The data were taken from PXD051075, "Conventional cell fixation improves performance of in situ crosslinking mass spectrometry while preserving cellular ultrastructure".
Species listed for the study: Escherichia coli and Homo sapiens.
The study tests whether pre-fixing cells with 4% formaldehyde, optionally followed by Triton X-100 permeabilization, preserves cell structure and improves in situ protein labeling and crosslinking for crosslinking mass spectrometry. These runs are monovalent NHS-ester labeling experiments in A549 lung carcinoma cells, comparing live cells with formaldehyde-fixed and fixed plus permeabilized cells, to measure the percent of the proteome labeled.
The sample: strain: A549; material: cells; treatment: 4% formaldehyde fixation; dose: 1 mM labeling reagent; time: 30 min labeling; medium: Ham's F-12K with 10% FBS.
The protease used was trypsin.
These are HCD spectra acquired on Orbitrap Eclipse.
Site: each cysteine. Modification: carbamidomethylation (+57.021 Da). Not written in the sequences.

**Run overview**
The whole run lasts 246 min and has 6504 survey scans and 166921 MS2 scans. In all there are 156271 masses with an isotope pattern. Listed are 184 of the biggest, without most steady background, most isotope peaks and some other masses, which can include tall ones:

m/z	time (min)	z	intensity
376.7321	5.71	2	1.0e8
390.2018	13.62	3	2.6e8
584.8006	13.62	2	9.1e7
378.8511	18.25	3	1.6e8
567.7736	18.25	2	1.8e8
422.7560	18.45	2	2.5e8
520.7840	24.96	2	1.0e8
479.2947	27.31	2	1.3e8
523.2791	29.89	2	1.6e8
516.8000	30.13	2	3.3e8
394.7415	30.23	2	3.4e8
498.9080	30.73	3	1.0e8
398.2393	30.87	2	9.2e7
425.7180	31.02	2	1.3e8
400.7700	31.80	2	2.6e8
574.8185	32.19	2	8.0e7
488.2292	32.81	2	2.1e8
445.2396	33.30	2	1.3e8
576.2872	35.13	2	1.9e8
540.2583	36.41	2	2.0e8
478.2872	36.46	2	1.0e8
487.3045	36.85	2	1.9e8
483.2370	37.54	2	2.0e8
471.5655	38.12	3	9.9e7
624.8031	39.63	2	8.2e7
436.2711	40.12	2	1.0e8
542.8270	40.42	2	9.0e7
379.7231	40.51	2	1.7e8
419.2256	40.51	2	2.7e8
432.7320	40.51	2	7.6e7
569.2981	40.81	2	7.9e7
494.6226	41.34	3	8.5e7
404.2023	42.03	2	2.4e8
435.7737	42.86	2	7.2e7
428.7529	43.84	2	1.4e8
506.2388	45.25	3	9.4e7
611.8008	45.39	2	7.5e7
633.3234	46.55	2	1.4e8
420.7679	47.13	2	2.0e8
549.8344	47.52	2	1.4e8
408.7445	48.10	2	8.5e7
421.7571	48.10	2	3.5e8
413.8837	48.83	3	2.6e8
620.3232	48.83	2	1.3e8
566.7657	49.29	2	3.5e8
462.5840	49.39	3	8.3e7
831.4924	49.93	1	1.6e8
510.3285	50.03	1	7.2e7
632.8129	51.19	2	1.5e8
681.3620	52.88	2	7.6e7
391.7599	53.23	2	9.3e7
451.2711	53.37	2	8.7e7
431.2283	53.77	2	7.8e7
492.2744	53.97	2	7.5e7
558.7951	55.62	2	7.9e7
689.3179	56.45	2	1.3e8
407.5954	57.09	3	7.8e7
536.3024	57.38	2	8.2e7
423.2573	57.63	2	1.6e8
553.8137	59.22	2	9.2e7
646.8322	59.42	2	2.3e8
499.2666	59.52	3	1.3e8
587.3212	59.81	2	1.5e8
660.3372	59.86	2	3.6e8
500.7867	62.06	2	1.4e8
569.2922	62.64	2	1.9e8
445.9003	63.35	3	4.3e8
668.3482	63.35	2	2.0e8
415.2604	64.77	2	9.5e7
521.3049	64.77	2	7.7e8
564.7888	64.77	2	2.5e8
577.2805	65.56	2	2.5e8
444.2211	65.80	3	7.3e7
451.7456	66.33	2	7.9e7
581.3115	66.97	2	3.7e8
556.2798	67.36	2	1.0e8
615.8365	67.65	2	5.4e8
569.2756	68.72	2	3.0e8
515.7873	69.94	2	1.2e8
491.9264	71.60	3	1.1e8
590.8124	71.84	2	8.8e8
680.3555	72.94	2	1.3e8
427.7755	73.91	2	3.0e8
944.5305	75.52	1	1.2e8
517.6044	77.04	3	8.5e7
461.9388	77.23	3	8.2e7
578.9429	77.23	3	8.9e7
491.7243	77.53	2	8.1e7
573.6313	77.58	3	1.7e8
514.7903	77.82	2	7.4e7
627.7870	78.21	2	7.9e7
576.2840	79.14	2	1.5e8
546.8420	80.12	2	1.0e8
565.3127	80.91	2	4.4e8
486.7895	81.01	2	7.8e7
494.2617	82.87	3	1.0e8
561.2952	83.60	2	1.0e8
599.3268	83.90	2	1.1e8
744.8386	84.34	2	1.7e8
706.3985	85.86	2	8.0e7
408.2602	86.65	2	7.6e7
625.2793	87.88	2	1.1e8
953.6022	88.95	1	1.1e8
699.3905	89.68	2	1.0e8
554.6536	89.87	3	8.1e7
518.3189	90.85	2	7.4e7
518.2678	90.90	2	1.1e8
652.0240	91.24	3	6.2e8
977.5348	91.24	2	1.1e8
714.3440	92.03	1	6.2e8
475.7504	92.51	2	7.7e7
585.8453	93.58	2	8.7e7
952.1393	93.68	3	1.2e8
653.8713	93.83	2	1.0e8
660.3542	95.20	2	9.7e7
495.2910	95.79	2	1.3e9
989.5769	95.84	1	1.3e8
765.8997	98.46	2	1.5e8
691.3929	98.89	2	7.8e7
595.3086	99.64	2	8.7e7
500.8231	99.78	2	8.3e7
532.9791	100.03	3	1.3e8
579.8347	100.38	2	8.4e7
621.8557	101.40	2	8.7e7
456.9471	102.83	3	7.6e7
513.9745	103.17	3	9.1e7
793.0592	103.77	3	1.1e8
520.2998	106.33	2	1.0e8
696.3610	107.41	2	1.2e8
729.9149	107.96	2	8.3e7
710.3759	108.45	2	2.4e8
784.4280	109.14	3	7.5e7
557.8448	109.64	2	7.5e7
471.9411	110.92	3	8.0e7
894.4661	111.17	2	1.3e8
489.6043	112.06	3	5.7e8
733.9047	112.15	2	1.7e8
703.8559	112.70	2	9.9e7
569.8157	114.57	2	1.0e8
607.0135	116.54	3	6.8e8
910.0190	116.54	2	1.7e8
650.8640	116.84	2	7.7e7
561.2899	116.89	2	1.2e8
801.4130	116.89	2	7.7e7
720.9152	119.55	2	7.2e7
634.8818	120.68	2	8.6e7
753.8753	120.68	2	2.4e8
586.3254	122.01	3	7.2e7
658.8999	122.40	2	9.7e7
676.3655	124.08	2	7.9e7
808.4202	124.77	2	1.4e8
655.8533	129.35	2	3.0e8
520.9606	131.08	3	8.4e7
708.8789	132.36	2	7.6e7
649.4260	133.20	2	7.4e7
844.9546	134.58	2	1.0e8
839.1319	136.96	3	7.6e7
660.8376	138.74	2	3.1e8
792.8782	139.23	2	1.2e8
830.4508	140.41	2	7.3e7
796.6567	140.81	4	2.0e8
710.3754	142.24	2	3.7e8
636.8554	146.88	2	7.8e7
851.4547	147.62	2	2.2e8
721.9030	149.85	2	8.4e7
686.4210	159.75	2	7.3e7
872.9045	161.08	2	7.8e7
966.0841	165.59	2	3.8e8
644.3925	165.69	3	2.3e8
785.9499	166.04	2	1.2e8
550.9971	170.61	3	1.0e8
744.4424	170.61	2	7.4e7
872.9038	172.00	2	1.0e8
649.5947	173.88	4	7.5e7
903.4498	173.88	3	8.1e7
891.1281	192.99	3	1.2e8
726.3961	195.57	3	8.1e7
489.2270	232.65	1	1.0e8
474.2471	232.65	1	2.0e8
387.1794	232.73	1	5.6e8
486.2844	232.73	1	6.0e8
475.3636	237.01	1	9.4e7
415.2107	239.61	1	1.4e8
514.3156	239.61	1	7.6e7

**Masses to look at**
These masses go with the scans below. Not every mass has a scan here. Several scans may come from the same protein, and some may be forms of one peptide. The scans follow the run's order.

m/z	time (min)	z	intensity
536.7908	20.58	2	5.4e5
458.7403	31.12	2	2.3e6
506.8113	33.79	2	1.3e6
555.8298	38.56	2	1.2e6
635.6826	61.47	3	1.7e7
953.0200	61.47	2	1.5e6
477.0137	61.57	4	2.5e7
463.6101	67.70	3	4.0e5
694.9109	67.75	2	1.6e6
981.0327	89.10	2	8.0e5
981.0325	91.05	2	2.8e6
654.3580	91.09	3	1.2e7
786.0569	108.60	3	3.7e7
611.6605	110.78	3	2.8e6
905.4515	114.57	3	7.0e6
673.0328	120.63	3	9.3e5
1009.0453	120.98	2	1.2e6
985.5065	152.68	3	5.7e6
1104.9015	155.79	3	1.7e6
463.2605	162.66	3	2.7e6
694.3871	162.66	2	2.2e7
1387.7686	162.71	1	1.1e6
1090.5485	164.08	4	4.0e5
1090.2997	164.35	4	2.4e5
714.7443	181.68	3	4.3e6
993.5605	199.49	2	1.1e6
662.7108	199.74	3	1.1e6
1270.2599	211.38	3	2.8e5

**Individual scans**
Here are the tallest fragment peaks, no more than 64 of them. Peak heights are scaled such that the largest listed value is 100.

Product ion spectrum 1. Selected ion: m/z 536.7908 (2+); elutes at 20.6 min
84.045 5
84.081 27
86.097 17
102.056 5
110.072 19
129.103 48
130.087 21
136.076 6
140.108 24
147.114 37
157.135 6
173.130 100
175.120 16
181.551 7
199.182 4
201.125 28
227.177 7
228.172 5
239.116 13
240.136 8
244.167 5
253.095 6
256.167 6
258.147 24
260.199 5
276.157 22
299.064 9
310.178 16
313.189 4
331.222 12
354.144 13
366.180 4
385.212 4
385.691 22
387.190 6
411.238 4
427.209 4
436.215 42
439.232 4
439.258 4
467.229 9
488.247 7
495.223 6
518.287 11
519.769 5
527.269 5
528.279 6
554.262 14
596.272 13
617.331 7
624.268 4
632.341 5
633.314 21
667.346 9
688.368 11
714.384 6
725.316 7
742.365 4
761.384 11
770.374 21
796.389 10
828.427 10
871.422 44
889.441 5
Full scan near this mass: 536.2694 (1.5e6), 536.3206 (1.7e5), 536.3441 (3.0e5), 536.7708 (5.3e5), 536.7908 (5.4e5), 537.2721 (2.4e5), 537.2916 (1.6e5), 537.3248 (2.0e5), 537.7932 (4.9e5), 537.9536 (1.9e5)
Interpretation: K(prop)AEELDRR
ID confidence: very weak, 25%
Protein: Secretory carrier-associated membrane protein 3 (SCAMP3, O14828), if the peptide is right
Fragment ions: y(1) = 175.120, y(2) = 331.222, b(2) = 256.167, b(3) = 385.212, b(6) = 742.365, y(7)-NH3^2+ = 436.215, a(1) = 157.135, a(2) = 228.172, p-NH3^2+ = 528.279, Imm-E-H2O = 84.045, Imm-L/I = 86.097, Imm-E = 102.056

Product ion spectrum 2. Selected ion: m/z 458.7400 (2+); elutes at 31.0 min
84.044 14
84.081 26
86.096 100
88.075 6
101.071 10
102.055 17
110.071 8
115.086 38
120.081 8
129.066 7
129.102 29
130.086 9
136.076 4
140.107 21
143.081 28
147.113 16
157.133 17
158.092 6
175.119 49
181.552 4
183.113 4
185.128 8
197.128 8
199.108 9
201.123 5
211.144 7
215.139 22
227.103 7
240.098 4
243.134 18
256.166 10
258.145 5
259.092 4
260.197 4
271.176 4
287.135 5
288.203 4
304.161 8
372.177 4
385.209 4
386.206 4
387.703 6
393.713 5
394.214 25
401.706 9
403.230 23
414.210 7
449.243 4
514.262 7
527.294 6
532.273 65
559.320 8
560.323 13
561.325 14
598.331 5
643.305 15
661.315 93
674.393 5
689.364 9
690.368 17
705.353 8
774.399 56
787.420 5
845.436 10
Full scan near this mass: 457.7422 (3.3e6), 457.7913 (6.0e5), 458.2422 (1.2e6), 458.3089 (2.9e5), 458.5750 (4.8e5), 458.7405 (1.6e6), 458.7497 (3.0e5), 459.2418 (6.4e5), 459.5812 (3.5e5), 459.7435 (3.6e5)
Interpretation: AALEEVER
ID confidence: strong, 90%
Fragment ions: y(1) = 175.119, y(2) = 304.161, y(3) = 403.230, y(4) = 532.273, y(5) = 661.315, y(6) = 774.399, y(6)^2+ = 387.703, y(7) = 845.436, b(2) = 143.081, b(3) = 256.166, b(4) = 385.209, y(1)-NH3 = 158.092, y(2)-NH3 = 287.135, y(3)-NH3 = 386.206, y(4)-H2O = 514.262, y(5)-H2O = 643.305, a(2) = 115.086, AL-CO internal = 157.133, AL internal = 185.128, LE-CO internal = 215.139, LE internal = 243.134, EE internal = 259.092, LEE internal = 372.177, Imm-E-H2O = 84.044, Imm-L/I = 86.096, Imm-E = 102.055

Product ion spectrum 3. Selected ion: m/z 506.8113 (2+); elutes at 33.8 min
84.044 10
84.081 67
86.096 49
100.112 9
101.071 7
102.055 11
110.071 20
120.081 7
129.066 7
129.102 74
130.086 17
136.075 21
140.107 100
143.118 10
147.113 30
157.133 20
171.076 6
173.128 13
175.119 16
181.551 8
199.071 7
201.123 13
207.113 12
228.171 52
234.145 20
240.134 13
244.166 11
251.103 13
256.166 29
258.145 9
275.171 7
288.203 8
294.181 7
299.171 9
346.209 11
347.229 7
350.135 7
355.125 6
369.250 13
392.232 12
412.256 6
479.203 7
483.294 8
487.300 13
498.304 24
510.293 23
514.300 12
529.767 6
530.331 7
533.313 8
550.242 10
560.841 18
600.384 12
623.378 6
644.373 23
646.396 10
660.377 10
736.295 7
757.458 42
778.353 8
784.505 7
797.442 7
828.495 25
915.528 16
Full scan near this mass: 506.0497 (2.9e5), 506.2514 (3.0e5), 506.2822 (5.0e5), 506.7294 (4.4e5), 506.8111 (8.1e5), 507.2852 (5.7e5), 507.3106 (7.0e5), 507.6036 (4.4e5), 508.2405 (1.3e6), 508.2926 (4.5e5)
Interpretation: K(prop)AINK(prop)AQK
ID confidence: strong, 85%
Protein: Histone H2B type 1-M (H2BC14, Q99879)
Fragment ions: y(1) = 147.113, y(2) = 275.171, y(3) = 346.209, y(4) = 530.331, y(5) = 644.373, y(6) = 757.458, y(7) = 828.495, b(2) = 256.166, b(3) = 369.250, b(4) = 483.294, y(1)-H2O = 129.102, y(1)-NH3 = 130.086, y(2)-NH3 = 258.145, a(1) = 157.133, a(2) = 228.171, AIN internal = 299.171, INK(prop) internal = 412.256, Imm-Q-NH3 = 84.044, Imm-K-NH3 = 84.081, Imm-L/I = 86.096, Imm-Q = 101.071

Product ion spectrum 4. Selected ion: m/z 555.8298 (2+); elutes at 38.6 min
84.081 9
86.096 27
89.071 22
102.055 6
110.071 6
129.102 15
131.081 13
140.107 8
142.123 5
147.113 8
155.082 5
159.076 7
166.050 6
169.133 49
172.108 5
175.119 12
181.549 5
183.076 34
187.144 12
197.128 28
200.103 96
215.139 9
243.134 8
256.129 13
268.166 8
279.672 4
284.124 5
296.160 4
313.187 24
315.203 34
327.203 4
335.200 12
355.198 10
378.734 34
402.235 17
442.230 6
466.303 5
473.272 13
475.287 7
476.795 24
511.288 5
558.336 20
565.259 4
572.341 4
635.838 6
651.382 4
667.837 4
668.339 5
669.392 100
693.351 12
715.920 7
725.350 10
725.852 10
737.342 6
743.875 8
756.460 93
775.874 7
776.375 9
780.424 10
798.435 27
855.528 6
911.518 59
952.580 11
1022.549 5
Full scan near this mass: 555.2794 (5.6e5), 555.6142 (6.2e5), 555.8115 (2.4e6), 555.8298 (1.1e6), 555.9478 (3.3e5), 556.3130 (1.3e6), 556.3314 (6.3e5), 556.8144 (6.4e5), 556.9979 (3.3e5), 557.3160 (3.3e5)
Interpretation: SAPVPK(prop)K(prop)GSK
ID confidence: strong, 90%
Protein: Histone H2B type 1-M (H2BC14, Q99879)
Fragment ions: y(1) = 147.113, y(4) = 475.287, y(6) = 756.460, y(6)^2+ = 378.734, y(7) = 855.528, y(8) = 952.580, y(8)^2+ = 476.795, b(2) = 159.076, b(3) = 256.129, b(4) = 355.198, y(1)-H2O = 129.102, b(7)-NH3^2+ = 402.235, a(2) = 131.081, a(4) = 327.203, APV internal = 268.166, PK(prop)K(prop) internal = 466.303, Imm-K-NH3 = 84.081

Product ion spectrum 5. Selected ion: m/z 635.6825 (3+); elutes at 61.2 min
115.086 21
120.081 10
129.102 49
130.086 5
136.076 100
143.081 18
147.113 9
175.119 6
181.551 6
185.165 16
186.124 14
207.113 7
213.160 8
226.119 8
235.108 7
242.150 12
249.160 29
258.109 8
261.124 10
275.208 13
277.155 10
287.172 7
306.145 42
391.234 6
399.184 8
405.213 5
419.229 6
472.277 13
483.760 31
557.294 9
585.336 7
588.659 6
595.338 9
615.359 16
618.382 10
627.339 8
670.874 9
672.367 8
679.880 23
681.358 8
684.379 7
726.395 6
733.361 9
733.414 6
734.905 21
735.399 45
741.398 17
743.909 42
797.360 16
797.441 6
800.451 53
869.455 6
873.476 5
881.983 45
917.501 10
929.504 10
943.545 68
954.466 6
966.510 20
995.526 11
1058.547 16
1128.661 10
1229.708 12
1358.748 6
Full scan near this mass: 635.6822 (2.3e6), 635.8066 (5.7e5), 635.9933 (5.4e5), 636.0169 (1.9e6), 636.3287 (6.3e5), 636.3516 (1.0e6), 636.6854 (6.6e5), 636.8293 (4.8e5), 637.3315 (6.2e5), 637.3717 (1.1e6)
Interpretation: AAYLQETGKPLDETLKK
ID confidence: very strong, 99%
Protein: Annexin A1 (ANXA1, P04083)
Fragment ions: y(1) = 147.113, y(2) = 275.208, y(5) = 618.382, y(6) = 733.414, y(8) = 943.545, y(8)^2+ = 472.277, y(10) = 1128.661, y(11) = 1229.708, y(11)^2+ = 615.359, y(12) = 1358.748, y(12)^2+ = 679.880, y(13)^2+ = 743.909, y(14)^2+ = 800.451, y(15)^2+ = 881.983, y(16)^2+ = 917.501, b(2) = 143.081, b(3) = 306.145, b(4) = 419.229, y(1)-H2O = 129.102, y(1)-NH3 = 130.086, y(12)-H2O^2+ = 670.874, y(13)-H2O^2+ = 734.905, y(13)-NH3^2+ = 735.399, y(15)-NH3^2+ = 873.476, a(2) = 115.086, a(4) = 391.234, GK internal = 186.124, AY-CO internal = 207.113, AY internal = 235.108, LQ internal = 242.150, YL-CO internal = 249.160, QE internal = 258.109, YL internal = 277.155, TGK internal = 287.172, YLQ internal = 405.213, Imm-Y = 136.076

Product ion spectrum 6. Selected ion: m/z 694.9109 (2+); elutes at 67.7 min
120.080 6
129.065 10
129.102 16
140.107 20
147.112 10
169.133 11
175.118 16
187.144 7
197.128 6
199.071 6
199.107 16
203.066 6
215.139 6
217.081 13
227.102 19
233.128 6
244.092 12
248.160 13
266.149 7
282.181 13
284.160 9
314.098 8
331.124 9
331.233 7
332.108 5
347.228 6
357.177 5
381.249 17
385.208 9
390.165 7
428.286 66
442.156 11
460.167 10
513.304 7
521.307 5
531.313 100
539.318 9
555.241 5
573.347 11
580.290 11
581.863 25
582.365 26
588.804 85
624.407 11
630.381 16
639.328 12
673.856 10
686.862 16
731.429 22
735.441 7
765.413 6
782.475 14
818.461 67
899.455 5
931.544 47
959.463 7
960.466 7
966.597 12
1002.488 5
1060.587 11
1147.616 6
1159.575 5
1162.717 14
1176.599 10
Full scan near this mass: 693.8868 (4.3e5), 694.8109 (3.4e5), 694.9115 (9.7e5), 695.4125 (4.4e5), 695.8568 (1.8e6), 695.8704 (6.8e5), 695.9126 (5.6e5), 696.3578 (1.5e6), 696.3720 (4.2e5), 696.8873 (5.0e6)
Interpretation: PEPVK(prop)SAPVPK(prop)K
ID confidence: strong, 90%
Protein: Histone H2B type 1-M (H2BC14, Q99879)
Fragment ions: y(1) = 147.112, y(2) = 331.233, y(3) = 428.286, y(5) = 624.407, y(7) = 782.475, y(8) = 966.597, y(10) = 1162.717, y(10)^2+ = 581.863, b(2) = 227.102, b(7) = 765.413, y(1)-H2O = 129.102, y(10)-NH3^2+ = 573.347, a(2) = 199.107, PVK(prop) internal = 381.249, PVK(prop)SA internal = 539.318, y(10)^2+ iso1 = 582.365

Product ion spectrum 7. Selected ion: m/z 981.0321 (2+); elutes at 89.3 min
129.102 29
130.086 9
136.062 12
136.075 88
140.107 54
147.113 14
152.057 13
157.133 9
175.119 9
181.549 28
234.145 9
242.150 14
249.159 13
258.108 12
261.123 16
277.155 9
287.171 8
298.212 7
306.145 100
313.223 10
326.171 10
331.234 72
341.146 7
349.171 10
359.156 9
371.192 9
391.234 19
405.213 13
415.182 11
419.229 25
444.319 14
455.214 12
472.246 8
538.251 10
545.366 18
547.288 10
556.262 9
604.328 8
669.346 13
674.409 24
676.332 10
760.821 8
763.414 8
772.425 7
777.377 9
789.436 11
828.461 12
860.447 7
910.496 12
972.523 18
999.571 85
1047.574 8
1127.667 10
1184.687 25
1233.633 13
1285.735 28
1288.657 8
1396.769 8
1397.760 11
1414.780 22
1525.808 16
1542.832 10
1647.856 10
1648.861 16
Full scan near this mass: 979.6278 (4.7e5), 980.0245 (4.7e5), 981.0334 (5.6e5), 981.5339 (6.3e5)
Compared with scan 5, this peptide measures about 56.02 Da heavier. Recurring here: that scan's b(3), b(4) and y(1). Moved by the same mass: that scan's y(2) to 331.234, y(5) to 674.409, y(6) to 789.436, y(8) to 999.571, y(10) to 1184.687.
Interpretation: AAYLQETGKPLDETLK(prop)K
ID confidence: strong, 90%
Protein: Annexin A1 (ANXA1, P04083)
Fragment ions: y(1) = 147.113, y(2) = 331.234, y(3) = 444.319, y(4) = 545.366, y(5) = 674.409, y(6) = 789.436, y(8) = 999.571, y(9) = 1127.667, y(10) = 1184.687, y(11) = 1285.735, y(12) = 1414.780, y(13) = 1542.832, y(14)^2+ = 828.461, b(3) = 306.145, b(4) = 419.229, b(5) = 547.288, b(6) = 676.332, b(7) = 777.377, y(1)-H2O = 129.102, y(1)-NH3 = 130.086, y(2)-H2O = 313.223, y(12)-H2O = 1396.769, y(12)-NH3 = 1397.760, y(13)-NH3 = 1525.808, y(13)-NH3^2+ = 763.414, a(4) = 391.234, p-NH3^2+ = 972.523, LQ internal = 242.150, YL-CO internal = 249.159, QE internal = 258.108, YL internal = 277.155, TGK internal = 287.171, LK(prop) internal = 298.212, PLD internal = 326.171, QET-H2O internal = 341.146, QET internal = 359.156, LQE internal = 371.192, YLQ internal = 405.213, PLDE internal = 455.214, PLDET internal = 556.262, PLDETL internal = 669.346, Imm-Y = 136.075

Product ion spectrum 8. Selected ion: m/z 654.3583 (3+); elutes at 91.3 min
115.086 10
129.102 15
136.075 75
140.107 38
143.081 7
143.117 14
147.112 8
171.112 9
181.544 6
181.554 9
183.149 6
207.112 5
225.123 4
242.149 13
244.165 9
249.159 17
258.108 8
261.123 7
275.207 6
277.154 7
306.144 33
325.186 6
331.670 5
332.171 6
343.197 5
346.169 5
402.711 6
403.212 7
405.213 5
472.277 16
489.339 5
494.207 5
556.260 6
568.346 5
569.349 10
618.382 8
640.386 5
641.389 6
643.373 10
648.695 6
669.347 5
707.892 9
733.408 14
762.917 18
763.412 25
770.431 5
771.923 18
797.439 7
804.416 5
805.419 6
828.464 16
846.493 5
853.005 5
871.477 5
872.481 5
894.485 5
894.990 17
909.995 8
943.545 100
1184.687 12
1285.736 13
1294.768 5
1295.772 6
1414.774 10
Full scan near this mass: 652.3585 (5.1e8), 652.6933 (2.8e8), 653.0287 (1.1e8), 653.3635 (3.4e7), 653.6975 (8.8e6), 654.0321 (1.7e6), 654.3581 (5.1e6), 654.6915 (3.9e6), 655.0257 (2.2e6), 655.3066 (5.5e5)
The same neutral mass as scan 7, in a different charge state, but 2 min later. A modification may sit on another residue here, which would move the fragments between the two sites. Recurring here: that scan's b(3), y(1), y(10), y(11), y(12) and y(14)^2+.
Interpretation: AAYLQETGK(prop)PLDETLKK
ID confidence: strong, 90%
Protein: Annexin A1 (ANXA1, P04083)
Fragment ions: y(1) = 147.112, y(2) = 275.207, y(4) = 489.339, y(5) = 618.382, y(6) = 733.408, y(7) = 846.493, y(8) = 943.545, y(8)^2+ = 472.277, y(10) = 1184.687, y(11) = 1285.736, y(11)^2+ = 643.373, y(12) = 1414.774, y(12)^2+ = 707.892, y(13)^2+ = 771.923, y(14)^2+ = 828.464, y(15)^2+ = 909.995, b(2) = 143.081, b(3) = 306.144, y(1)-H2O = 129.102, y(13)-H2O^2+ = 762.917, y(13)-NH3^2+ = 763.412, a(2) = 115.086, LQ internal = 242.149, YL-CO internal = 249.159, QE internal = 258.108, YL internal = 277.154, TGK(prop)-H2O internal = 325.186, TGK(prop) internal = 343.197, YLQ internal = 405.213, PLDET internal = 556.260, PLDETL internal = 669.347, Imm-Y = 136.075

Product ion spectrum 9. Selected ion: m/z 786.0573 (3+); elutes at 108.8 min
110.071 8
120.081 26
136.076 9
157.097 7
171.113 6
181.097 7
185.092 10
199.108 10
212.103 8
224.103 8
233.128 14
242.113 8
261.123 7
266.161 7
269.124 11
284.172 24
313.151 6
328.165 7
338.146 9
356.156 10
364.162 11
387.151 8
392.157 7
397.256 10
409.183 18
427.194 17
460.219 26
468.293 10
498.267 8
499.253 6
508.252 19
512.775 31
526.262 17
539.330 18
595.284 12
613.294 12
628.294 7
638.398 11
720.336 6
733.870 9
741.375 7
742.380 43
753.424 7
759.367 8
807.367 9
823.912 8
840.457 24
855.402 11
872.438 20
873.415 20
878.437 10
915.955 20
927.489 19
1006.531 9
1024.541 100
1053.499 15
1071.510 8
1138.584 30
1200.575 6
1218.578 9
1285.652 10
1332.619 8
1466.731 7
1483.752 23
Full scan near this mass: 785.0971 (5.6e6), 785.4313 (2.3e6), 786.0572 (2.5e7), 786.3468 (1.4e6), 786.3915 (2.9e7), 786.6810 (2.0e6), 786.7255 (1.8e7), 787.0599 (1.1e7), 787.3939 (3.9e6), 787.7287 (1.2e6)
Interpretation: GGPGSAVSPYPTFNPSSDVAALHK
ID confidence: very strong, 99%
Protein: Annexin A1 (ANXA1, P04083)
Fragment ions: y(2) = 284.172, y(3) = 397.256, y(4) = 468.293, y(5) = 539.330, y(6) = 638.398, y(7) = 753.424, y(8) = 840.457, y(9) = 927.489, y(10) = 1024.541, y(10)^2+ = 512.775, y(11) = 1138.584, y(12) = 1285.652, y(14) = 1483.752, y(14)^2+ = 742.380, y(15)^2+ = 823.912, y(16)^2+ = 872.438, y(17)^2+ = 915.955, b(3) = 212.103, b(4) = 269.124, b(5) = 356.156, b(6) = 427.194, b(7) = 526.262, b(8) = 613.294, b(10) = 873.415, b(12) = 1071.510, b(13) = 1218.578, b(14) = 1332.619, y(2)-H2O = 266.161, y(10)-H2O = 1006.531, y(14)-NH3 = 1466.731, y(14)-NH3^2+ = 733.870, b(5)-H2O = 338.146, b(6)-H2O = 409.183, b(7)-H2O = 508.252, b(8)-H2O = 595.284, b(10)-H2O = 855.402, b(12)-H2O = 1053.499, b(13)-H2O = 1200.575, a(7) = 498.267, SP-CO internal = 157.097, AV internal = 171.113, PT-H2O internal = 181.097, SP internal = 185.092, PT internal = 199.108, PGS-H2O internal = 224.103, PY-CO internal = 233.128, PGS internal = 242.113, PY internal = 261.123, PGSA internal = 313.151, PSSD internal = 387.151, PTFN internal = 460.219, PGSAVS internal = 499.253, PYPTFN internal = 720.336, Imm-H = 110.071, Imm-F = 120.081, Imm-Y = 136.076

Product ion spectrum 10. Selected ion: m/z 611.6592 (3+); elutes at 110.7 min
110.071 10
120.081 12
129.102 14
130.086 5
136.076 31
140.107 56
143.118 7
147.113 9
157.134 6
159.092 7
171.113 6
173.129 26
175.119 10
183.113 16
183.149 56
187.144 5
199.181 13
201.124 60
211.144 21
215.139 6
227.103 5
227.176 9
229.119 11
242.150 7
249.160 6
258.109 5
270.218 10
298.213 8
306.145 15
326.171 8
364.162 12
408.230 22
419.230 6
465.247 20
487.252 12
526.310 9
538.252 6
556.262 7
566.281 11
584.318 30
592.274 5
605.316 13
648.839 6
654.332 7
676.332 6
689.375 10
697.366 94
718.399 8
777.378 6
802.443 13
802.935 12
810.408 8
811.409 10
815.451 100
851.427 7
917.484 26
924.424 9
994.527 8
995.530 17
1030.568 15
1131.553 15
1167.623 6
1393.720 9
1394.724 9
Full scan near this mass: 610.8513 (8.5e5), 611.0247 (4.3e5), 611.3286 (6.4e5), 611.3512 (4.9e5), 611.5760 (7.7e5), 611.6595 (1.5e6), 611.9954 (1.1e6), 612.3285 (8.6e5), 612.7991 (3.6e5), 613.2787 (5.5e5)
Compared with scan 7, this peptide measures about 128.09 Da lighter. Recurring here: that scan's b(3), b(4), b(6), b(7) and y(1).
Interpretation: AAYLQETGK(prop)PLDETLK
ID confidence: strong, 90%
Protein: Annexin A1 (ANXA1, P04083)
Fragment ions: y(1) = 147.113, y(5) = 605.316, y(6) = 718.399, y(7) = 815.451, y(7)^2+ = 408.230, b(3) = 306.145, b(4) = 419.230, b(6) = 676.332, b(7) = 777.378, y(1)-H2O = 129.102, y(1)-NH3 = 130.086, PLD internal = 326.171, PLDET internal = 556.262, Imm-Y = 136.076

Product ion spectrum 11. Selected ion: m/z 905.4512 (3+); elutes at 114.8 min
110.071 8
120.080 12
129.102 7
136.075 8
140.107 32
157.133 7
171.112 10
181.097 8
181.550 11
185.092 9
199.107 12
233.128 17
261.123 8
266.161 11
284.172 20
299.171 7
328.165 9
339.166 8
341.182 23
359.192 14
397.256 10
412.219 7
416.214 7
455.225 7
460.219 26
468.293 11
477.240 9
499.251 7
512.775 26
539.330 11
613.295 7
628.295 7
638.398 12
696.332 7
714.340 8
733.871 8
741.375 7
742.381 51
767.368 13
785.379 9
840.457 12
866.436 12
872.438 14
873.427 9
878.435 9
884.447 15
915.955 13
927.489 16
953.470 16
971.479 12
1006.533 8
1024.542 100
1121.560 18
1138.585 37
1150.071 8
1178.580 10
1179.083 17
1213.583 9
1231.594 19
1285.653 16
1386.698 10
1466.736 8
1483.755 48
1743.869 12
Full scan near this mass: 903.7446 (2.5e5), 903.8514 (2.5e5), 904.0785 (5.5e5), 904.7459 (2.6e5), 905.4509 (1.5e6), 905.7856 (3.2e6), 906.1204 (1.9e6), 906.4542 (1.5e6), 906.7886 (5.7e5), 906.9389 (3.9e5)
Relative to scan 9, the neutral mass is about 358.18 Da heavier. Shared peaks include that scan's y(10), y(10)^2+, y(11), y(12), y(14), y(14)^2+, y(16)^2+ and y(17)^2+. Moved by the same mass: scan 9's b(5) to 714.340 (b(8) here), b(6) to 785.379 (b(9) here), b(7) to 884.447 (b(10) here), b(8) to 971.479 (b(11) here), b(10) to 1231.594 (b(13) here).
Interpretation: SSK(prop)GGPGSAVSPYPTFNPSSDVAALHK
ID confidence: moderate, 65%
Protein: Annexin A1 (ANXA1, P04083), if the peptide is right
Fragment ions: y(2) = 284.172, y(3) = 397.256, y(4) = 468.293, y(5) = 539.330, y(6) = 638.398, y(8) = 840.457, y(9) = 927.489, y(10) = 1024.542, y(10)^2+ = 512.775, y(11) = 1138.585, y(12) = 1285.653, y(13) = 1386.698, y(14) = 1483.755, y(14)^2+ = 742.381, y(16) = 1743.869, y(16)^2+ = 872.438, y(17)^2+ = 915.955, y(22)^2+ = 1121.560, y(23)^2+ = 1150.071, y(24)^2+ = 1178.580, b(3) = 359.192, b(4) = 416.214, b(8) = 714.340, b(9) = 785.379, b(10) = 884.447, b(11) = 971.479, b(13) = 1231.594, y(1)-H2O = 129.102, y(2)-H2O = 266.161, y(8)-NH3^2+ = 412.219, y(10)-H2O = 1006.533, y(14)-NH3 = 1466.736, y(14)-NH3^2+ = 733.871, b(3)-H2O = 341.182, b(5)-H2O = 455.225, b(8)-H2O = 696.332, b(9)-H2O = 767.368, b(10)-H2O = 866.436, b(11)-H2O = 953.470, b(11)-H2O^2+ = 477.240, b(13)-H2O = 1213.583, AV internal = 171.112, PT-H2O internal = 181.097, SP internal = 185.092, PT internal = 199.107, PY-CO internal = 233.128, PY internal = 261.123, K(prop)GG internal = 299.171, PTFN internal = 460.219, PGSAVS internal = 499.251, Imm-H = 110.071, Imm-F = 120.080, Imm-Y = 136.075, y(24)^2+ iso1 = 1179.083

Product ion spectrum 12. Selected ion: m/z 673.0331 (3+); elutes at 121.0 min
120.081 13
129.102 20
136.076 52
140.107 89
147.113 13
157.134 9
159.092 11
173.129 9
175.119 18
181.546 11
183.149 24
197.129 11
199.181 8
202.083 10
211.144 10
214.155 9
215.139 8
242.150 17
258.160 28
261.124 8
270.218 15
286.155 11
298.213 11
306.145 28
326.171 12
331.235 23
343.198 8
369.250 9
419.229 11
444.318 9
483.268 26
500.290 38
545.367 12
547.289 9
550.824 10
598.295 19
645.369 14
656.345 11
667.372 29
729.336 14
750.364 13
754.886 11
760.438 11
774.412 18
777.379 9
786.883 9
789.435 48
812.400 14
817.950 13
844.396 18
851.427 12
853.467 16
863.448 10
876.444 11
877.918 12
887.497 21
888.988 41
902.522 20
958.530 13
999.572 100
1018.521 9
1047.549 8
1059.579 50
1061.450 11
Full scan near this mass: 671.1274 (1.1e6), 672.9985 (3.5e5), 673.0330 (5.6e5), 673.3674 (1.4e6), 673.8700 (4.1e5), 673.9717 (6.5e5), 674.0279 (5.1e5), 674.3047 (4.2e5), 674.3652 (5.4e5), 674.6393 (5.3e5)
Against scan 8, the neutral mass is about 56.02 Da heavier. The peaks in common include that scan's b(3) and y(1). Moved by the same mass: scan 8's y(2) to 331.235, y(4) to 545.367, y(6) to 789.435, y(7) to 902.522, y(8) to 999.572.
Interpretation: AAYLQETGK(prop)PLDETLK(prop)K
ID confidence: strong, 90%
Protein: Annexin A1 (ANXA1, P04083)
Fragment ions: y(1) = 147.113, y(2) = 331.235, y(3) = 444.318, y(4) = 545.367, y(6) = 789.435, y(7) = 902.522, y(8) = 999.572, y(8)^2+ = 500.290, b(3) = 306.145, b(4) = 419.229, b(5) = 547.289, b(7) = 777.379, b(9) = 1018.521, y(1)-H2O = 129.102, PLD internal = 326.171, TGK(prop) internal = 343.198, Imm-Y = 136.076

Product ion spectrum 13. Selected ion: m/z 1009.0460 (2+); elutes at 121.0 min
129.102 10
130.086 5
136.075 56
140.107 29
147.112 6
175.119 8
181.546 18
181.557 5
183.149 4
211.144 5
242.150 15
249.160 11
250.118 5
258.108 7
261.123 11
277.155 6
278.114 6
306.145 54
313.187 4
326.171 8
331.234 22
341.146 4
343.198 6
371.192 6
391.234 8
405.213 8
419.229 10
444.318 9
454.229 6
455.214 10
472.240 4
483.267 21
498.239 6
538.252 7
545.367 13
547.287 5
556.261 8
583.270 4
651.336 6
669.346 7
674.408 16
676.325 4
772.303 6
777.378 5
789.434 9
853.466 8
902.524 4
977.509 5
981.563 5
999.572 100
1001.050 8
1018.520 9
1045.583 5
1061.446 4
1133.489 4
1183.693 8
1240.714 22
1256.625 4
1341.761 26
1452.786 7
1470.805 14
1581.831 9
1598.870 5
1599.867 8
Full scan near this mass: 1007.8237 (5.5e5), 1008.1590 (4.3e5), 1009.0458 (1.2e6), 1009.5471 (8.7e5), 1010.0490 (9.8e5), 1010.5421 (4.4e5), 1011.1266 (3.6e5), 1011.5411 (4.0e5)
The same neutral mass as scan 12, in a different charge state and at about the same time. Shared peaks include scan 12's b(9), y(1), y(2), y(3), y(4), y(6), y(7) and y(8).
Interpretation: AAYLQETGK(prop)PLDETLK(prop)K
ID confidence: strong, 90%
Protein: Annexin A1 (ANXA1, P04083)
Fragment ions: y(1) = 147.112, y(2) = 331.234, y(3) = 444.318, y(4) = 545.367, y(5) = 674.408, y(6) = 789.434, y(7) = 902.524, y(8) = 999.572, y(9) = 1183.693, y(10) = 1240.714, y(11) = 1341.761, y(12) = 1470.805, y(13) = 1598.870, b(3) = 306.145, b(4) = 419.229, b(5) = 547.287, b(6) = 676.325, b(7) = 777.378, b(9) = 1018.520, y(1)-H2O = 129.102, y(1)-NH3 = 130.086, y(8)-H2O = 981.563, y(12)-H2O = 1452.786, y(13)-NH3 = 1581.831, a(4) = 391.234, PL-CO internal = 183.149, PL internal = 211.144, LQ internal = 242.150, YL-CO internal = 249.160, QE internal = 258.108, YL internal = 277.155, PLD internal = 326.171, TGK(prop) internal = 343.198, LQE internal = 371.192, YLQ internal = 405.213, PLDE internal = 455.214, LQET internal = 472.240, PLDET internal = 556.261, PLDETL internal = 669.346, Imm-Y = 136.075, y(13) iso1 = 1599.867

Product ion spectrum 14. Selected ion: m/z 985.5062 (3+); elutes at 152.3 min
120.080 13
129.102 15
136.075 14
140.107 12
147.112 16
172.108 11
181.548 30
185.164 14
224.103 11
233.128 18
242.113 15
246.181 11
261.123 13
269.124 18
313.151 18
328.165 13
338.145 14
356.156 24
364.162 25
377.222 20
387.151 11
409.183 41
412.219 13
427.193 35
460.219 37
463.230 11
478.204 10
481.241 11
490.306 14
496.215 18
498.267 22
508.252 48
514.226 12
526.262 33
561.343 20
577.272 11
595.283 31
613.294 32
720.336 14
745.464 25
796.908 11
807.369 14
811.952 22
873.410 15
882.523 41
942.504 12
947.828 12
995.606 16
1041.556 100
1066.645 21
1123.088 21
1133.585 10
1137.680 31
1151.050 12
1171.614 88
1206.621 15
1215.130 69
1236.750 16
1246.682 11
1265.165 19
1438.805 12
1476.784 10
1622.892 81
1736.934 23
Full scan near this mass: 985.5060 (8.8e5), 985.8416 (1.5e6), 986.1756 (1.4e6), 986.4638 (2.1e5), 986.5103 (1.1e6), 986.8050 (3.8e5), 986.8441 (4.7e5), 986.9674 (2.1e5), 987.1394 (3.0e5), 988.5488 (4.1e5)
Compared with scan 9, this peptide measures about 598.35 Da heavier. Shared peaks include that scan's b(4), b(5), b(6), b(7), b(8) and b(10). Moved by the same mass: that scan's y(2) to 882.523 (y(7) here), y(3) to 995.606 (y(8) here), y(4) to 1066.645 (y(9) here), y(5) to 1137.680 (y(10) here), y(6) to 1236.750 (y(11) here).
Interpretation: GGPGSAVSPYPTFNPSSDVAALHK(prop)AIMVK
ID confidence: strong, 90%
Protein: Annexin A1 (ANXA1, P04083)
Fragment ions: y(1) = 147.112, y(2) = 246.181, y(3) = 377.222, y(4) = 490.306, y(5) = 561.343, y(6) = 745.464, y(7) = 882.523, y(8) = 995.606, y(9) = 1066.645, y(10) = 1137.680, y(11) = 1236.750, y(13) = 1438.805, y(15) = 1622.892, y(15)^2+ = 811.952, y(16) = 1736.934, y(17)^2+ = 942.504, y(19)^2+ = 1041.556, y(20)^2+ = 1123.088, y(21)^2+ = 1171.614, y(22)^2+ = 1215.130, b(4) = 269.124, b(5) = 356.156, b(6) = 427.193, b(7) = 526.262, b(8) = 613.294, b(10) = 873.410, y(1)-H2O = 129.102, y(22)-NH3^2+ = 1206.621, b(5)-H2O = 338.145, b(6)-H2O = 409.183, b(7)-H2O = 508.252, b(8)-H2O = 595.283, a(7) = 498.267, PGS-H2O internal = 224.103, PY-CO internal = 233.128, PGS internal = 242.113, PY internal = 261.123, PGSA internal = 313.151, PSSD internal = 387.151, PGSAV internal = 412.219, PTFN internal = 460.219, PYPTFN internal = 720.336, Imm-F = 120.080, Imm-Y = 136.075

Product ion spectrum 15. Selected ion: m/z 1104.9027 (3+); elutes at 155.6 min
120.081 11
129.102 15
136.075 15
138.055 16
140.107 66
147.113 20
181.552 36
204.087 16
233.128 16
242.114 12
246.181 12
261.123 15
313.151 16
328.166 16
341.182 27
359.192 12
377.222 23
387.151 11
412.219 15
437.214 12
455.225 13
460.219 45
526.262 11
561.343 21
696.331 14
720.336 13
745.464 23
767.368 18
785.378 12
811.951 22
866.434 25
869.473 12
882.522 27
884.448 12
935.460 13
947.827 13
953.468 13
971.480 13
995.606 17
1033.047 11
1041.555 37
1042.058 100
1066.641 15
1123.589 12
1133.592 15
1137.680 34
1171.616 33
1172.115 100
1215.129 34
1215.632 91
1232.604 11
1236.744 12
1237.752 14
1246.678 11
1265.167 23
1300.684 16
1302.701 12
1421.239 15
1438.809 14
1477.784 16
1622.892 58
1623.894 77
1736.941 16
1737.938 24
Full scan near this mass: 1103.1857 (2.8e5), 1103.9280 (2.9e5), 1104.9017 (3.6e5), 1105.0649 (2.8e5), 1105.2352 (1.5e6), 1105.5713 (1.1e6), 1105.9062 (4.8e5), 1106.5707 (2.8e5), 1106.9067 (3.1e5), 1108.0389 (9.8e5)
Compared with scan 14, the neutral mass is about 358.19 Da heavier. Shared peaks include that scan's y(11), y(13), y(15), y(15)^2+, y(16), y(19)^2+, y(21)^2+ and y(22)^2+. Shifted by that mass: scan 14's b(6) to 785.378 (b(9) here), b(7) to 884.448 (b(10) here), b(8) to 971.480 (b(11) here).
Interpretation: SSK(prop)GGPGSAVSPYPTFNPSSDVAALHK(prop)AIMVK
ID confidence: strong, 90%
Protein: Annexin A1 (ANXA1, P04083)
Fragment ions: y(1) = 147.113, y(2) = 246.181, y(3) = 377.222, y(5) = 561.343, y(6) = 745.464, y(7) = 882.522, y(8) = 995.606, y(9) = 1066.641, y(10) = 1137.680, y(11) = 1236.744, y(13) = 1438.809, y(15) = 1622.892, y(15)^2+ = 811.951, y(16) = 1736.941, y(19)^2+ = 1041.555, y(21)^2+ = 1171.616, y(22)^2+ = 1215.129, b(3) = 359.192, b(9) = 785.378, b(10) = 884.448, b(11) = 971.480, y(1)-H2O = 129.102, y(19)-NH3^2+ = 1033.047, b(3)-H2O = 341.182, b(5)-H2O = 455.225, b(8)-H2O = 696.331, b(9)-H2O = 767.368, b(10)-H2O = 866.434, b(11)-H2O = 953.468, PY-CO internal = 233.128, PGS internal = 242.114, PY internal = 261.123, PGSA internal = 313.151, PSSD internal = 387.151, PGSAV internal = 412.219, PTFN internal = 460.219, PYPTFN internal = 720.336, Imm-F = 120.081, Imm-Y = 136.075, y(22)^2+ iso1 = 1215.632, y(11) iso1 = 1237.752, y(15) iso1 = 1623.894, y(16) iso1 = 1737.938

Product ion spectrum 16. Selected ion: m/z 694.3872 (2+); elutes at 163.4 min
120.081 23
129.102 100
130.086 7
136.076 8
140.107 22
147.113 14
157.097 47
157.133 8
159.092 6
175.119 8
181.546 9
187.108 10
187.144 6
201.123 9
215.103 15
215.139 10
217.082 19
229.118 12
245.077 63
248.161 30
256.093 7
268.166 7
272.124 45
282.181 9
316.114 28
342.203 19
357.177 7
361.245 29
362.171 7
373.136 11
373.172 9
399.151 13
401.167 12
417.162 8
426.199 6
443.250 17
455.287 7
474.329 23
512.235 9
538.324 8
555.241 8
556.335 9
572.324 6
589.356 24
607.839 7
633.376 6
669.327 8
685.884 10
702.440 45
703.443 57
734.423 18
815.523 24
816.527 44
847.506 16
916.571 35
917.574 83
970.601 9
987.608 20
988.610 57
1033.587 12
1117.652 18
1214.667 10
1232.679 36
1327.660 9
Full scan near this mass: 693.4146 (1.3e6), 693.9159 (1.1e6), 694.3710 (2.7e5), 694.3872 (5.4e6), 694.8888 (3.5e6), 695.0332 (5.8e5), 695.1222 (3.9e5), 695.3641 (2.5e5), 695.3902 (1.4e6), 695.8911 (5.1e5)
Interpretation: GVDEATIIDILTK
ID confidence: very strong, 99%
Protein: Annexin A1 (ANXA1, P04083)
Fragment ions: y(1) = 147.113, y(2) = 248.161, y(3) = 361.245, y(4) = 474.329, y(5) = 589.356, y(6) = 702.440, y(7) = 815.523, y(8) = 916.571, y(9) = 987.608, b(2) = 157.097, b(3) = 272.124, b(4) = 401.167, y(1)-NH3 = 130.086, y(5)-NH3 = 572.324, b(6)-H2O = 555.241, a(2) = 129.102, a(4) = 373.172, DEA internal = 316.114, IID internal = 342.203, DEAT internal = 417.162, TIID internal = 443.250, IIDI internal = 455.287

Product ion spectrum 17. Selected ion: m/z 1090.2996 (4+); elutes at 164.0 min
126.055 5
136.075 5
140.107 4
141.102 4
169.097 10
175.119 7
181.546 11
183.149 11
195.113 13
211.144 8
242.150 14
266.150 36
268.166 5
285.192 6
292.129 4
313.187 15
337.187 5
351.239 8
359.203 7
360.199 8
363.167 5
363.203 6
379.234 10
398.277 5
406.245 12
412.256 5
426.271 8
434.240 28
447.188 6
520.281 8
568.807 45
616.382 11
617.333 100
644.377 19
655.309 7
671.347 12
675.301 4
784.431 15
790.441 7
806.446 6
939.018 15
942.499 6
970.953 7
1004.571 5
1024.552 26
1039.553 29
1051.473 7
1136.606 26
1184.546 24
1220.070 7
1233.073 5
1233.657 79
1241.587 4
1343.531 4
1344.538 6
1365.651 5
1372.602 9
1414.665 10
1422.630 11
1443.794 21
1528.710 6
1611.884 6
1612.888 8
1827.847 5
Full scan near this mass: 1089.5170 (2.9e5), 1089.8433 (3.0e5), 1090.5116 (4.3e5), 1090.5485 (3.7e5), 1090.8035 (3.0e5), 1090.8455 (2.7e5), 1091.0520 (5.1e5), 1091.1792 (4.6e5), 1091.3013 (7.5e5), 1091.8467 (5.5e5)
Interpretation: QYATLDVYNPFETREPPPAYEPPAPAPLPPPSAPSLQPSR
ID confidence: strong, 90%
Protein: Secretory carrier-associated membrane protein 3 (SCAMP3, O14828)
Fragment ions: y(1) = 175.119, y(3) = 359.203, y(7) = 784.431, y(9) = 942.499, y(10) = 1039.553, y(10)^2+ = 520.281, y(11) = 1136.606, y(11)^2+ = 568.807, y(12) = 1233.657, y(12)^2+ = 617.333, y(14) = 1443.794, y(16) = 1611.884, y(16)^2+ = 806.446, y(19)^2+ = 939.018, b(2) = 292.129, b(3) = 363.167, b(15) = 1827.847, b(21)^2+ = 1241.587, b(4)-NH3 = 447.188, b(6)-NH3 = 675.301, b(9)-NH3 = 1051.473, b(21)-NH3^2+ = 1233.073, b(24)-NH3^2+ = 1365.651, PA-CO internal = 141.102, PA internal = 169.097, PL-CO internal = 183.149, PP internal = 195.113, PL internal = 211.144, LQ internal = 242.150, PPA internal = 266.150, PAPA internal = 337.187, PPPA internal = 363.203, PAPL internal = 379.234, PPAPA internal = 434.240, PPPAYE internal = 655.309, Imm-Y = 136.075, y(16) iso1 = 1612.888

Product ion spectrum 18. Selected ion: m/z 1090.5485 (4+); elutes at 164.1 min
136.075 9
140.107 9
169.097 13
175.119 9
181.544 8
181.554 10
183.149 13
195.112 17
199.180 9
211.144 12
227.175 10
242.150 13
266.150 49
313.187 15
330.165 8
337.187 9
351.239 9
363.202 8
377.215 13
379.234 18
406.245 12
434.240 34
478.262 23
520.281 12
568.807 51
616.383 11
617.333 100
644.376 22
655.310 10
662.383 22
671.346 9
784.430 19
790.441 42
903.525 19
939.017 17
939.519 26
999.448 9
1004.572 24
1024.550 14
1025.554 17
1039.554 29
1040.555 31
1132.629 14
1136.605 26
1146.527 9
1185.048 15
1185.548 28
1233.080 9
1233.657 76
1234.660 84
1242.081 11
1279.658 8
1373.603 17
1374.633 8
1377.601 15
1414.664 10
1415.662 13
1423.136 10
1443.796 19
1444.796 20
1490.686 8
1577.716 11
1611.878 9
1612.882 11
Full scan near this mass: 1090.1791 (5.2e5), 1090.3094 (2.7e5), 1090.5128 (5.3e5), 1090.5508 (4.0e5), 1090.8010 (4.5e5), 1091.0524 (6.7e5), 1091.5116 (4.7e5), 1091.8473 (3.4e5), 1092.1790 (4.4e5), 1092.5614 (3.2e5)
Interpretation: QYATLDVYNPFETREPPPAYEPPAPAPLPPPSAPSLQPSR via the M+1 peak
ID confidence: very weak, 30%
Not ruled out: QYATLDVYN(deam)PFETREPPPAYEPPAPAPLPPPSAPSLQPSR, very weak, 15%; Q(deam)YATLDVYNPFETREPPPAYEPPAPAPLPPPSAPSLQPSR, very weak, 10%
Protein: Secretory carrier-associated membrane protein 3 (SCAMP3, O14828), if the peptide is right
Fragment ions, taking the likeliest candidate: y(1) = 175.119, y(7) = 784.430, y(10) = 1039.554, y(10)^2+ = 520.281, y(11) = 1136.605, y(11)^2+ = 568.807, y(12) = 1233.657, y(12)^2+ = 617.333, y(14) = 1443.796, y(16) = 1611.878, y(19)^2+ = 939.017, PPA internal = 266.150, TLD internal = 330.165, PAPA internal = 337.187, PPPA internal = 363.202, PAPL internal = 379.234, PPAPA internal = 434.240, PPPAYE internal = 655.310, Imm-Y = 136.075, y(19)^2+ iso1 = 939.519, y(10) iso1 = 1040.555, y(12) iso1 = 1234.660, y(14) iso1 = 1444.796, y(16) iso1 = 1612.882

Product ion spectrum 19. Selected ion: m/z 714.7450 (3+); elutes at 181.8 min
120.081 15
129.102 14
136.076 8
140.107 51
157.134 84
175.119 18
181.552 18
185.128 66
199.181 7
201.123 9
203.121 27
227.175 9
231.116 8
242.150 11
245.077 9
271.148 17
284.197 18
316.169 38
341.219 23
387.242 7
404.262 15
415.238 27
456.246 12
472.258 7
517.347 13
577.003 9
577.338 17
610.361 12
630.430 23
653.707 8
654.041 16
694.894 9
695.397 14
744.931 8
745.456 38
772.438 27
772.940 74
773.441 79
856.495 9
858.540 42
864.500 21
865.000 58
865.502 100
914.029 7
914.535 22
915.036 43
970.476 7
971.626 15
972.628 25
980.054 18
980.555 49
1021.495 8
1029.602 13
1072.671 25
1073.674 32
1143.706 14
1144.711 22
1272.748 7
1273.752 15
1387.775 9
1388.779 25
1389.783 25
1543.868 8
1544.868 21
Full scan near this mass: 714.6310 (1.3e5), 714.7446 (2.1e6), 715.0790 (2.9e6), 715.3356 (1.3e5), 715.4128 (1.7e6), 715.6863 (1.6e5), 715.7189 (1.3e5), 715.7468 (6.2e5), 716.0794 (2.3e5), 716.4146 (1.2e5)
Interpretation: AIMVK(prop)GVDEATIIDILTKR
ID confidence: strong, 90%
Protein: Annexin A1 (ANXA1, P04083)
Fragment ions: y(1) = 175.119, y(3) = 404.262, y(4) = 517.347, y(5) = 630.430, y(6) = 745.456, y(7) = 858.540, y(8) = 971.626, y(9) = 1072.671, y(10) = 1143.706, y(11) = 1272.748, y(12) = 1387.775, y(14) = 1543.868, y(14)^2+ = 772.438, y(15)^2+ = 864.500, y(16)^2+ = 914.029, b(2) = 185.128, b(3) = 316.169, b(4) = 415.238, a(2) = 157.134, a(4) = 387.242, VK(prop)G internal = 341.219, K(prop)GVD internal = 456.246, MVK(prop)G internal = 472.258, y(9) iso1 = 1073.674

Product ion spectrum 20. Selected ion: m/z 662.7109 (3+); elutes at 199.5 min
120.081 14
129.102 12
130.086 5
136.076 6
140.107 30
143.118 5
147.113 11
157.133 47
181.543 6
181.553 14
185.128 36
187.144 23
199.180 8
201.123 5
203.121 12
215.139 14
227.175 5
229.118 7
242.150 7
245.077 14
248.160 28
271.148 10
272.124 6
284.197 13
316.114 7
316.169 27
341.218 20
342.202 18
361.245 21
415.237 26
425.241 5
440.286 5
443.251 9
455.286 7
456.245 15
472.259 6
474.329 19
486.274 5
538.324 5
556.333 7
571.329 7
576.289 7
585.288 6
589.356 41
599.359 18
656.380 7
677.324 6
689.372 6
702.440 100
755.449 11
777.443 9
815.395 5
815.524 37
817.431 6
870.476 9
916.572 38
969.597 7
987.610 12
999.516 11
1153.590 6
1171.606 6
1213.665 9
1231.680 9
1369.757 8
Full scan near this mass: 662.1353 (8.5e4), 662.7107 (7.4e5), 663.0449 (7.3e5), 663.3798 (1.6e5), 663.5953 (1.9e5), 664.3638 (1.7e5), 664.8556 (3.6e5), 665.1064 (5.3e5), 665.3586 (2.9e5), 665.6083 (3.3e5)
Relative to scan 19, the neutral mass is about 156.10 Da lighter. Recurring here: that scan's b(2), b(3) and b(4). Shifted by that mass: that scan's y(3) to 248.160 (y(2) here), y(4) to 361.245 (y(3) here), y(5) to 474.329 (y(4) here), y(6) to 589.356 (y(5) here), y(7) to 702.440 (y(6) here).
Interpretation: AIMVK(prop)GVDEATIIDILTK
ID confidence: strong, 90%
Protein: Annexin A1 (ANXA1, P04083)
Fragment ions: y(1) = 147.113, y(2) = 248.160, y(3) = 361.245, y(4) = 474.329, y(5) = 589.356, y(6) = 702.440, y(7) = 815.524, y(8) = 916.572, y(9) = 987.610, y(11) = 1231.680, b(2) = 185.128, b(3) = 316.169, b(4) = 415.237, b(5) = 599.359, b(6) = 656.380, b(7) = 755.449, b(8) = 870.476, b(9) = 999.516, b(11) = 1171.606, y(1)-H2O = 129.102, y(1)-NH3 = 130.086, y(9)-H2O = 969.597, y(11)-H2O = 1213.665, y(13)-H2O = 1369.757, y(14)-H2O^2+ = 777.443, b(11)-H2O = 1153.590, a(2) = 157.133, TI-CO internal = 187.144, II-CO internal = 199.180, ID-CO internal = 201.123, TI internal = 215.139, II internal = 227.175, ID internal = 229.118, K(prop)G internal = 242.150, DE internal = 245.077, GVD internal = 272.124, VK(prop) internal = 284.197, DEA internal = 316.114, VK(prop)G internal = 341.218, IID internal = 342.202, VK(prop)GV internal = 440.286, TIID internal = 443.251, IIDI internal = 455.286, K(prop)GVD internal = 456.245, MVK(prop)G internal = 472.259

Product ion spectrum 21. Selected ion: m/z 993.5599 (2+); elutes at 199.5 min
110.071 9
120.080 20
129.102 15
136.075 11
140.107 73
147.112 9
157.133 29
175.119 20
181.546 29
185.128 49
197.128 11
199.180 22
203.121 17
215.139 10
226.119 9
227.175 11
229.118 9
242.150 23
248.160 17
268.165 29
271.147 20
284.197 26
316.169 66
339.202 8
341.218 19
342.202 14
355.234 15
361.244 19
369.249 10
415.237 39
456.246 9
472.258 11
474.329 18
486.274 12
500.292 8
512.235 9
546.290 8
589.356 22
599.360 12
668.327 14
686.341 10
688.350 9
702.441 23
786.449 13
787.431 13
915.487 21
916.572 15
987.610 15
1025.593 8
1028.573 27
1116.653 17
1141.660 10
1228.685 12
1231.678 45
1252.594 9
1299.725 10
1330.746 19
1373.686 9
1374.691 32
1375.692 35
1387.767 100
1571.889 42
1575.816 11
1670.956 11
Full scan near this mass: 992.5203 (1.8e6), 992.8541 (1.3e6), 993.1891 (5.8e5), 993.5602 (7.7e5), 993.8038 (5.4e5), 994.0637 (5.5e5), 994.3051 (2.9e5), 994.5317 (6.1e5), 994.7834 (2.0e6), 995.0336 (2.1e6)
The same neutral mass as scan 20, at another charge and at about the same time. The peaks in common include scan 20's y(2), y(3), y(4), y(5), y(6), y(8), y(9) and y(11).
Interpretation: AIMVK(prop)GVDEATIIDILTK
ID confidence: strong, 90%
Protein: Annexin A1 (ANXA1, P04083)
Fragment ions: y(1) = 147.112, y(2) = 248.160, y(3) = 361.244, y(4) = 474.329, y(5) = 589.356, y(6) = 702.441, y(8) = 916.572, y(9) = 987.610, y(10) = 1116.653, y(11) = 1231.678, y(12) = 1330.746, y(13) = 1387.767, y(14) = 1571.889, y(14)^2+ = 786.449, y(15) = 1670.956, b(2) = 185.128, b(3) = 316.169, b(4) = 415.237, b(5) = 599.360, y(1)-H2O = 129.102, a(2) = 157.133, TI-H2O internal = 197.128, II-CO internal = 199.180, TI internal = 215.139, II internal = 227.175, ID internal = 229.118, K(prop)G internal = 242.150, VK(prop) internal = 284.197, VK(prop)G internal = 341.218, IID internal = 342.202, K(prop)GVD internal = 456.246, MVK(prop)G internal = 472.258

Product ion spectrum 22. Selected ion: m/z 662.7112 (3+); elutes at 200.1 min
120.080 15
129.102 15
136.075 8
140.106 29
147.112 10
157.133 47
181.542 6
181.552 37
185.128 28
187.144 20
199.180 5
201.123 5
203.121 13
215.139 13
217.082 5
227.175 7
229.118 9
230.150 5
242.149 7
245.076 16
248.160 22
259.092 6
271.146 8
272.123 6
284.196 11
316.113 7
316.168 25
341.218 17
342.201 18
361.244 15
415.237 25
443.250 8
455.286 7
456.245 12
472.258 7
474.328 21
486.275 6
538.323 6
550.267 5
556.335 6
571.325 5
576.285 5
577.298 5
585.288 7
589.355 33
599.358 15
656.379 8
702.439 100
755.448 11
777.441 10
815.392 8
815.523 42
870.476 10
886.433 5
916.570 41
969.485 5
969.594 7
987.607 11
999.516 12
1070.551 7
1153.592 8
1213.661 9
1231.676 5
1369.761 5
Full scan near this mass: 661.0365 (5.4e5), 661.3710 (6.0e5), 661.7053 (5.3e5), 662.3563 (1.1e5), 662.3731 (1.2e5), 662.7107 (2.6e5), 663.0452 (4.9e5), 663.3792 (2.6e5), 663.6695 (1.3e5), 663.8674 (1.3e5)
Same precursor as scan 20. Recurring here: that scan's y(3), y(4), y(5), y(6), y(7), y(8), y(9) and y(11).
Interpretation: AIMVK(prop)GVDEATIIDILTK
ID confidence: strong, 90%
Protein: Annexin A1 (ANXA1, P04083)
Fragment ions: y(1) = 147.112, y(2) = 248.160, y(3) = 361.244, y(4) = 474.328, y(5) = 589.355, y(6) = 702.439, y(7) = 815.523, y(8) = 916.570, y(9) = 987.607, y(11) = 1231.676, b(2) = 185.128, b(3) = 316.168, b(4) = 415.237, b(5) = 599.358, b(6) = 656.379, b(7) = 755.448, b(8) = 870.476, b(9) = 999.516, b(10) = 1070.551, y(1)-H2O = 129.102, y(2)-H2O = 230.150, y(9)-H2O = 969.594, y(11)-H2O = 1213.661, y(13)-H2O = 1369.761, y(14)-H2O^2+ = 777.441, b(11)-H2O = 1153.592, b(11)-H2O^2+ = 577.298, a(2) = 157.133, TI-CO internal = 187.144, II-CO internal = 199.180, ID-CO internal = 201.123, TI internal = 215.139, DE-CO internal = 217.082, II internal = 227.175, ID internal = 229.118, K(prop)G internal = 242.149, DE internal = 245.076, GVD internal = 272.123, VK(prop) internal = 284.196, DEA internal = 316.113, VK(prop)G internal = 341.218, IID internal = 342.201, TIID internal = 443.250, IIDI internal = 455.286, K(prop)GVD internal = 456.245, MVK(prop)G internal = 472.258

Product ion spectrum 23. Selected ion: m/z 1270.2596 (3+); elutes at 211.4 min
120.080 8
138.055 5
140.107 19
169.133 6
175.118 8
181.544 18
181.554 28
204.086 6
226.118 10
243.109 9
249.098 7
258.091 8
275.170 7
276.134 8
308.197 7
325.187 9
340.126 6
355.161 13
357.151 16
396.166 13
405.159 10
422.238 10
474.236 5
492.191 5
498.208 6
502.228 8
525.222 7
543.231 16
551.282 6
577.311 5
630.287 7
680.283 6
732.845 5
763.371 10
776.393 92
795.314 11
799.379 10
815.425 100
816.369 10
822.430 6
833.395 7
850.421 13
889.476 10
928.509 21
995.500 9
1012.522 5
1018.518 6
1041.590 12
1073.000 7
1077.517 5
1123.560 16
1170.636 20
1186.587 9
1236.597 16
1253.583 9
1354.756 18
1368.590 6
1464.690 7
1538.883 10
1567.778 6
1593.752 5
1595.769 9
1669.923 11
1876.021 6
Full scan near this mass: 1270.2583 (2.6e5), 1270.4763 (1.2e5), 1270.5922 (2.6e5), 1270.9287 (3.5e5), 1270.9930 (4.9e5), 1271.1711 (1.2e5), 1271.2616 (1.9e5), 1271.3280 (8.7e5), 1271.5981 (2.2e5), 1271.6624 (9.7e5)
Interpretation: QNNWPPLPSFCPVQPCFFQDISMEIPQEFQK
ID confidence: strong, 90%
Protein: Secretory carrier-associated membrane protein 3 (SCAMP3, O14828)
Fragment ions: y(2) = 275.170, y(3) = 422.238, y(4) = 551.282, y(6) = 776.393, y(7) = 889.476, y(8) = 1018.518, y(10) = 1236.597, y(12) = 1464.690, b(2) = 243.109, b(3) = 357.151, b(4) = 543.231, b(7) = 850.421, b(3)-NH3 = 340.126, b(4)-H2O = 525.222, b(7)-NH3 = 833.395, a(7) = 822.430, PPL internal = 308.197, PVQ internal = 325.187, PQE internal = 355.161, FCP internal = 405.159, PSFC internal = 492.191, PQEF internal = 502.228, PQEFQ internal = 630.287, PCFFQ internal = 680.283, PCFFQD internal = 795.314, Imm-F = 120.080

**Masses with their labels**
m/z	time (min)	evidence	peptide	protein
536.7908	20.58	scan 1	K(prop)AEELDRR (only a guess)	SCAMP3, if the peptide is right
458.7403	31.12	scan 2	AALEEVER	-
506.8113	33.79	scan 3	K(prop)AINK(prop)AQK	H2BC14
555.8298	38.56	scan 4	SAPVPK(prop)K(prop)GSK	H2BC14
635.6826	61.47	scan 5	AAYLQETGKPLDETLKK	ANXA1
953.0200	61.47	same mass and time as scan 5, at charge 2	AAYLQETGKPLDETLKK	ANXA1
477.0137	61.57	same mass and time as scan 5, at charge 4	AAYLQETGKPLDETLKK	ANXA1
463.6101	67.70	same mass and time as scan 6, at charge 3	PEPVK(prop)SAPVPK(prop)K	H2BC14
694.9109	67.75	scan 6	PEPVK(prop)SAPVPK(prop)K	H2BC14
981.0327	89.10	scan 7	AAYLQETGKPLDETLK(prop)K	ANXA1
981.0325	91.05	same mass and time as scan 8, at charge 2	AAYLQETGK(prop)PLDETLKK	ANXA1
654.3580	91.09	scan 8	AAYLQETGK(prop)PLDETLKK	ANXA1
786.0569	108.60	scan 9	GGPGSAVSPYPTFNPSSDVAALHK	ANXA1
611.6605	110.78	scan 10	AAYLQETGK(prop)PLDETLK	ANXA1
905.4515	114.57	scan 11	SSK(prop)GGPGSAVSPYPTFNPSSDVAALHK (uncertain)	ANXA1, if the peptide is right
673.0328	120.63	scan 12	AAYLQETGK(prop)PLDETLK(prop)K	ANXA1
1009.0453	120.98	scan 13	AAYLQETGK(prop)PLDETLK(prop)K	ANXA1
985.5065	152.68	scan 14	GGPGSAVSPYPTFNPSSDVAALHK(prop)AIMVK	ANXA1
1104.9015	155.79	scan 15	SSK(prop)GGPGSAVSPYPTFNPSSDVAALHK(prop)AIMVK	ANXA1
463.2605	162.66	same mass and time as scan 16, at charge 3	GVDEATIIDILTK	ANXA1
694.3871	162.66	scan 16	GVDEATIIDILTK	ANXA1
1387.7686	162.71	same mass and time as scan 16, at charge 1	GVDEATIIDILTK	ANXA1
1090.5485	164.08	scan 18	QYATLDVYNPFETREPPPAYEPPAPAPLPPPSAPSLQPSR via the M+1 peak (only a guess)	SCAMP3, if the peptide is right
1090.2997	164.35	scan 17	QYATLDVYNPFETREPPPAYEPPAPAPLPPPSAPSLQPSR	SCAMP3
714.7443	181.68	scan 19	AIMVK(prop)GVDEATIIDILTKR	ANXA1
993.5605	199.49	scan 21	AIMVK(prop)GVDEATIIDILTK	ANXA1
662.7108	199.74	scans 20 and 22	AIMVK(prop)GVDEATIIDILTK	ANXA1
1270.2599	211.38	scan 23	QNNWPPLPSFCPVQPCFFQDISMEIPQEFQK	SCAMP3

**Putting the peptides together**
- Scans 3, 4 and 6: 3 peptides of Histone H2B type 1-M (H2BC14, Q99879). These scans cover residues 2-24 of its 126 residues.
- Scans 5, 7, 8, 9, 10, 12, 13, 14, 15, 16, 19, 20, 21 and 22: 8 peptides of Annexin A1 (ANXA1, P04083). These scans cover residues 27-72 and 82-98 of its 346 residues. Scan 11 may belong here too.
- Scans 17 and 23: 2 peptides of Secretory carrier-associated membrane protein 3 (SCAMP3, O14828). These scans cover residues 34-73 and 132-162 of its 347 residues. Scans 1 and 18 may belong here too.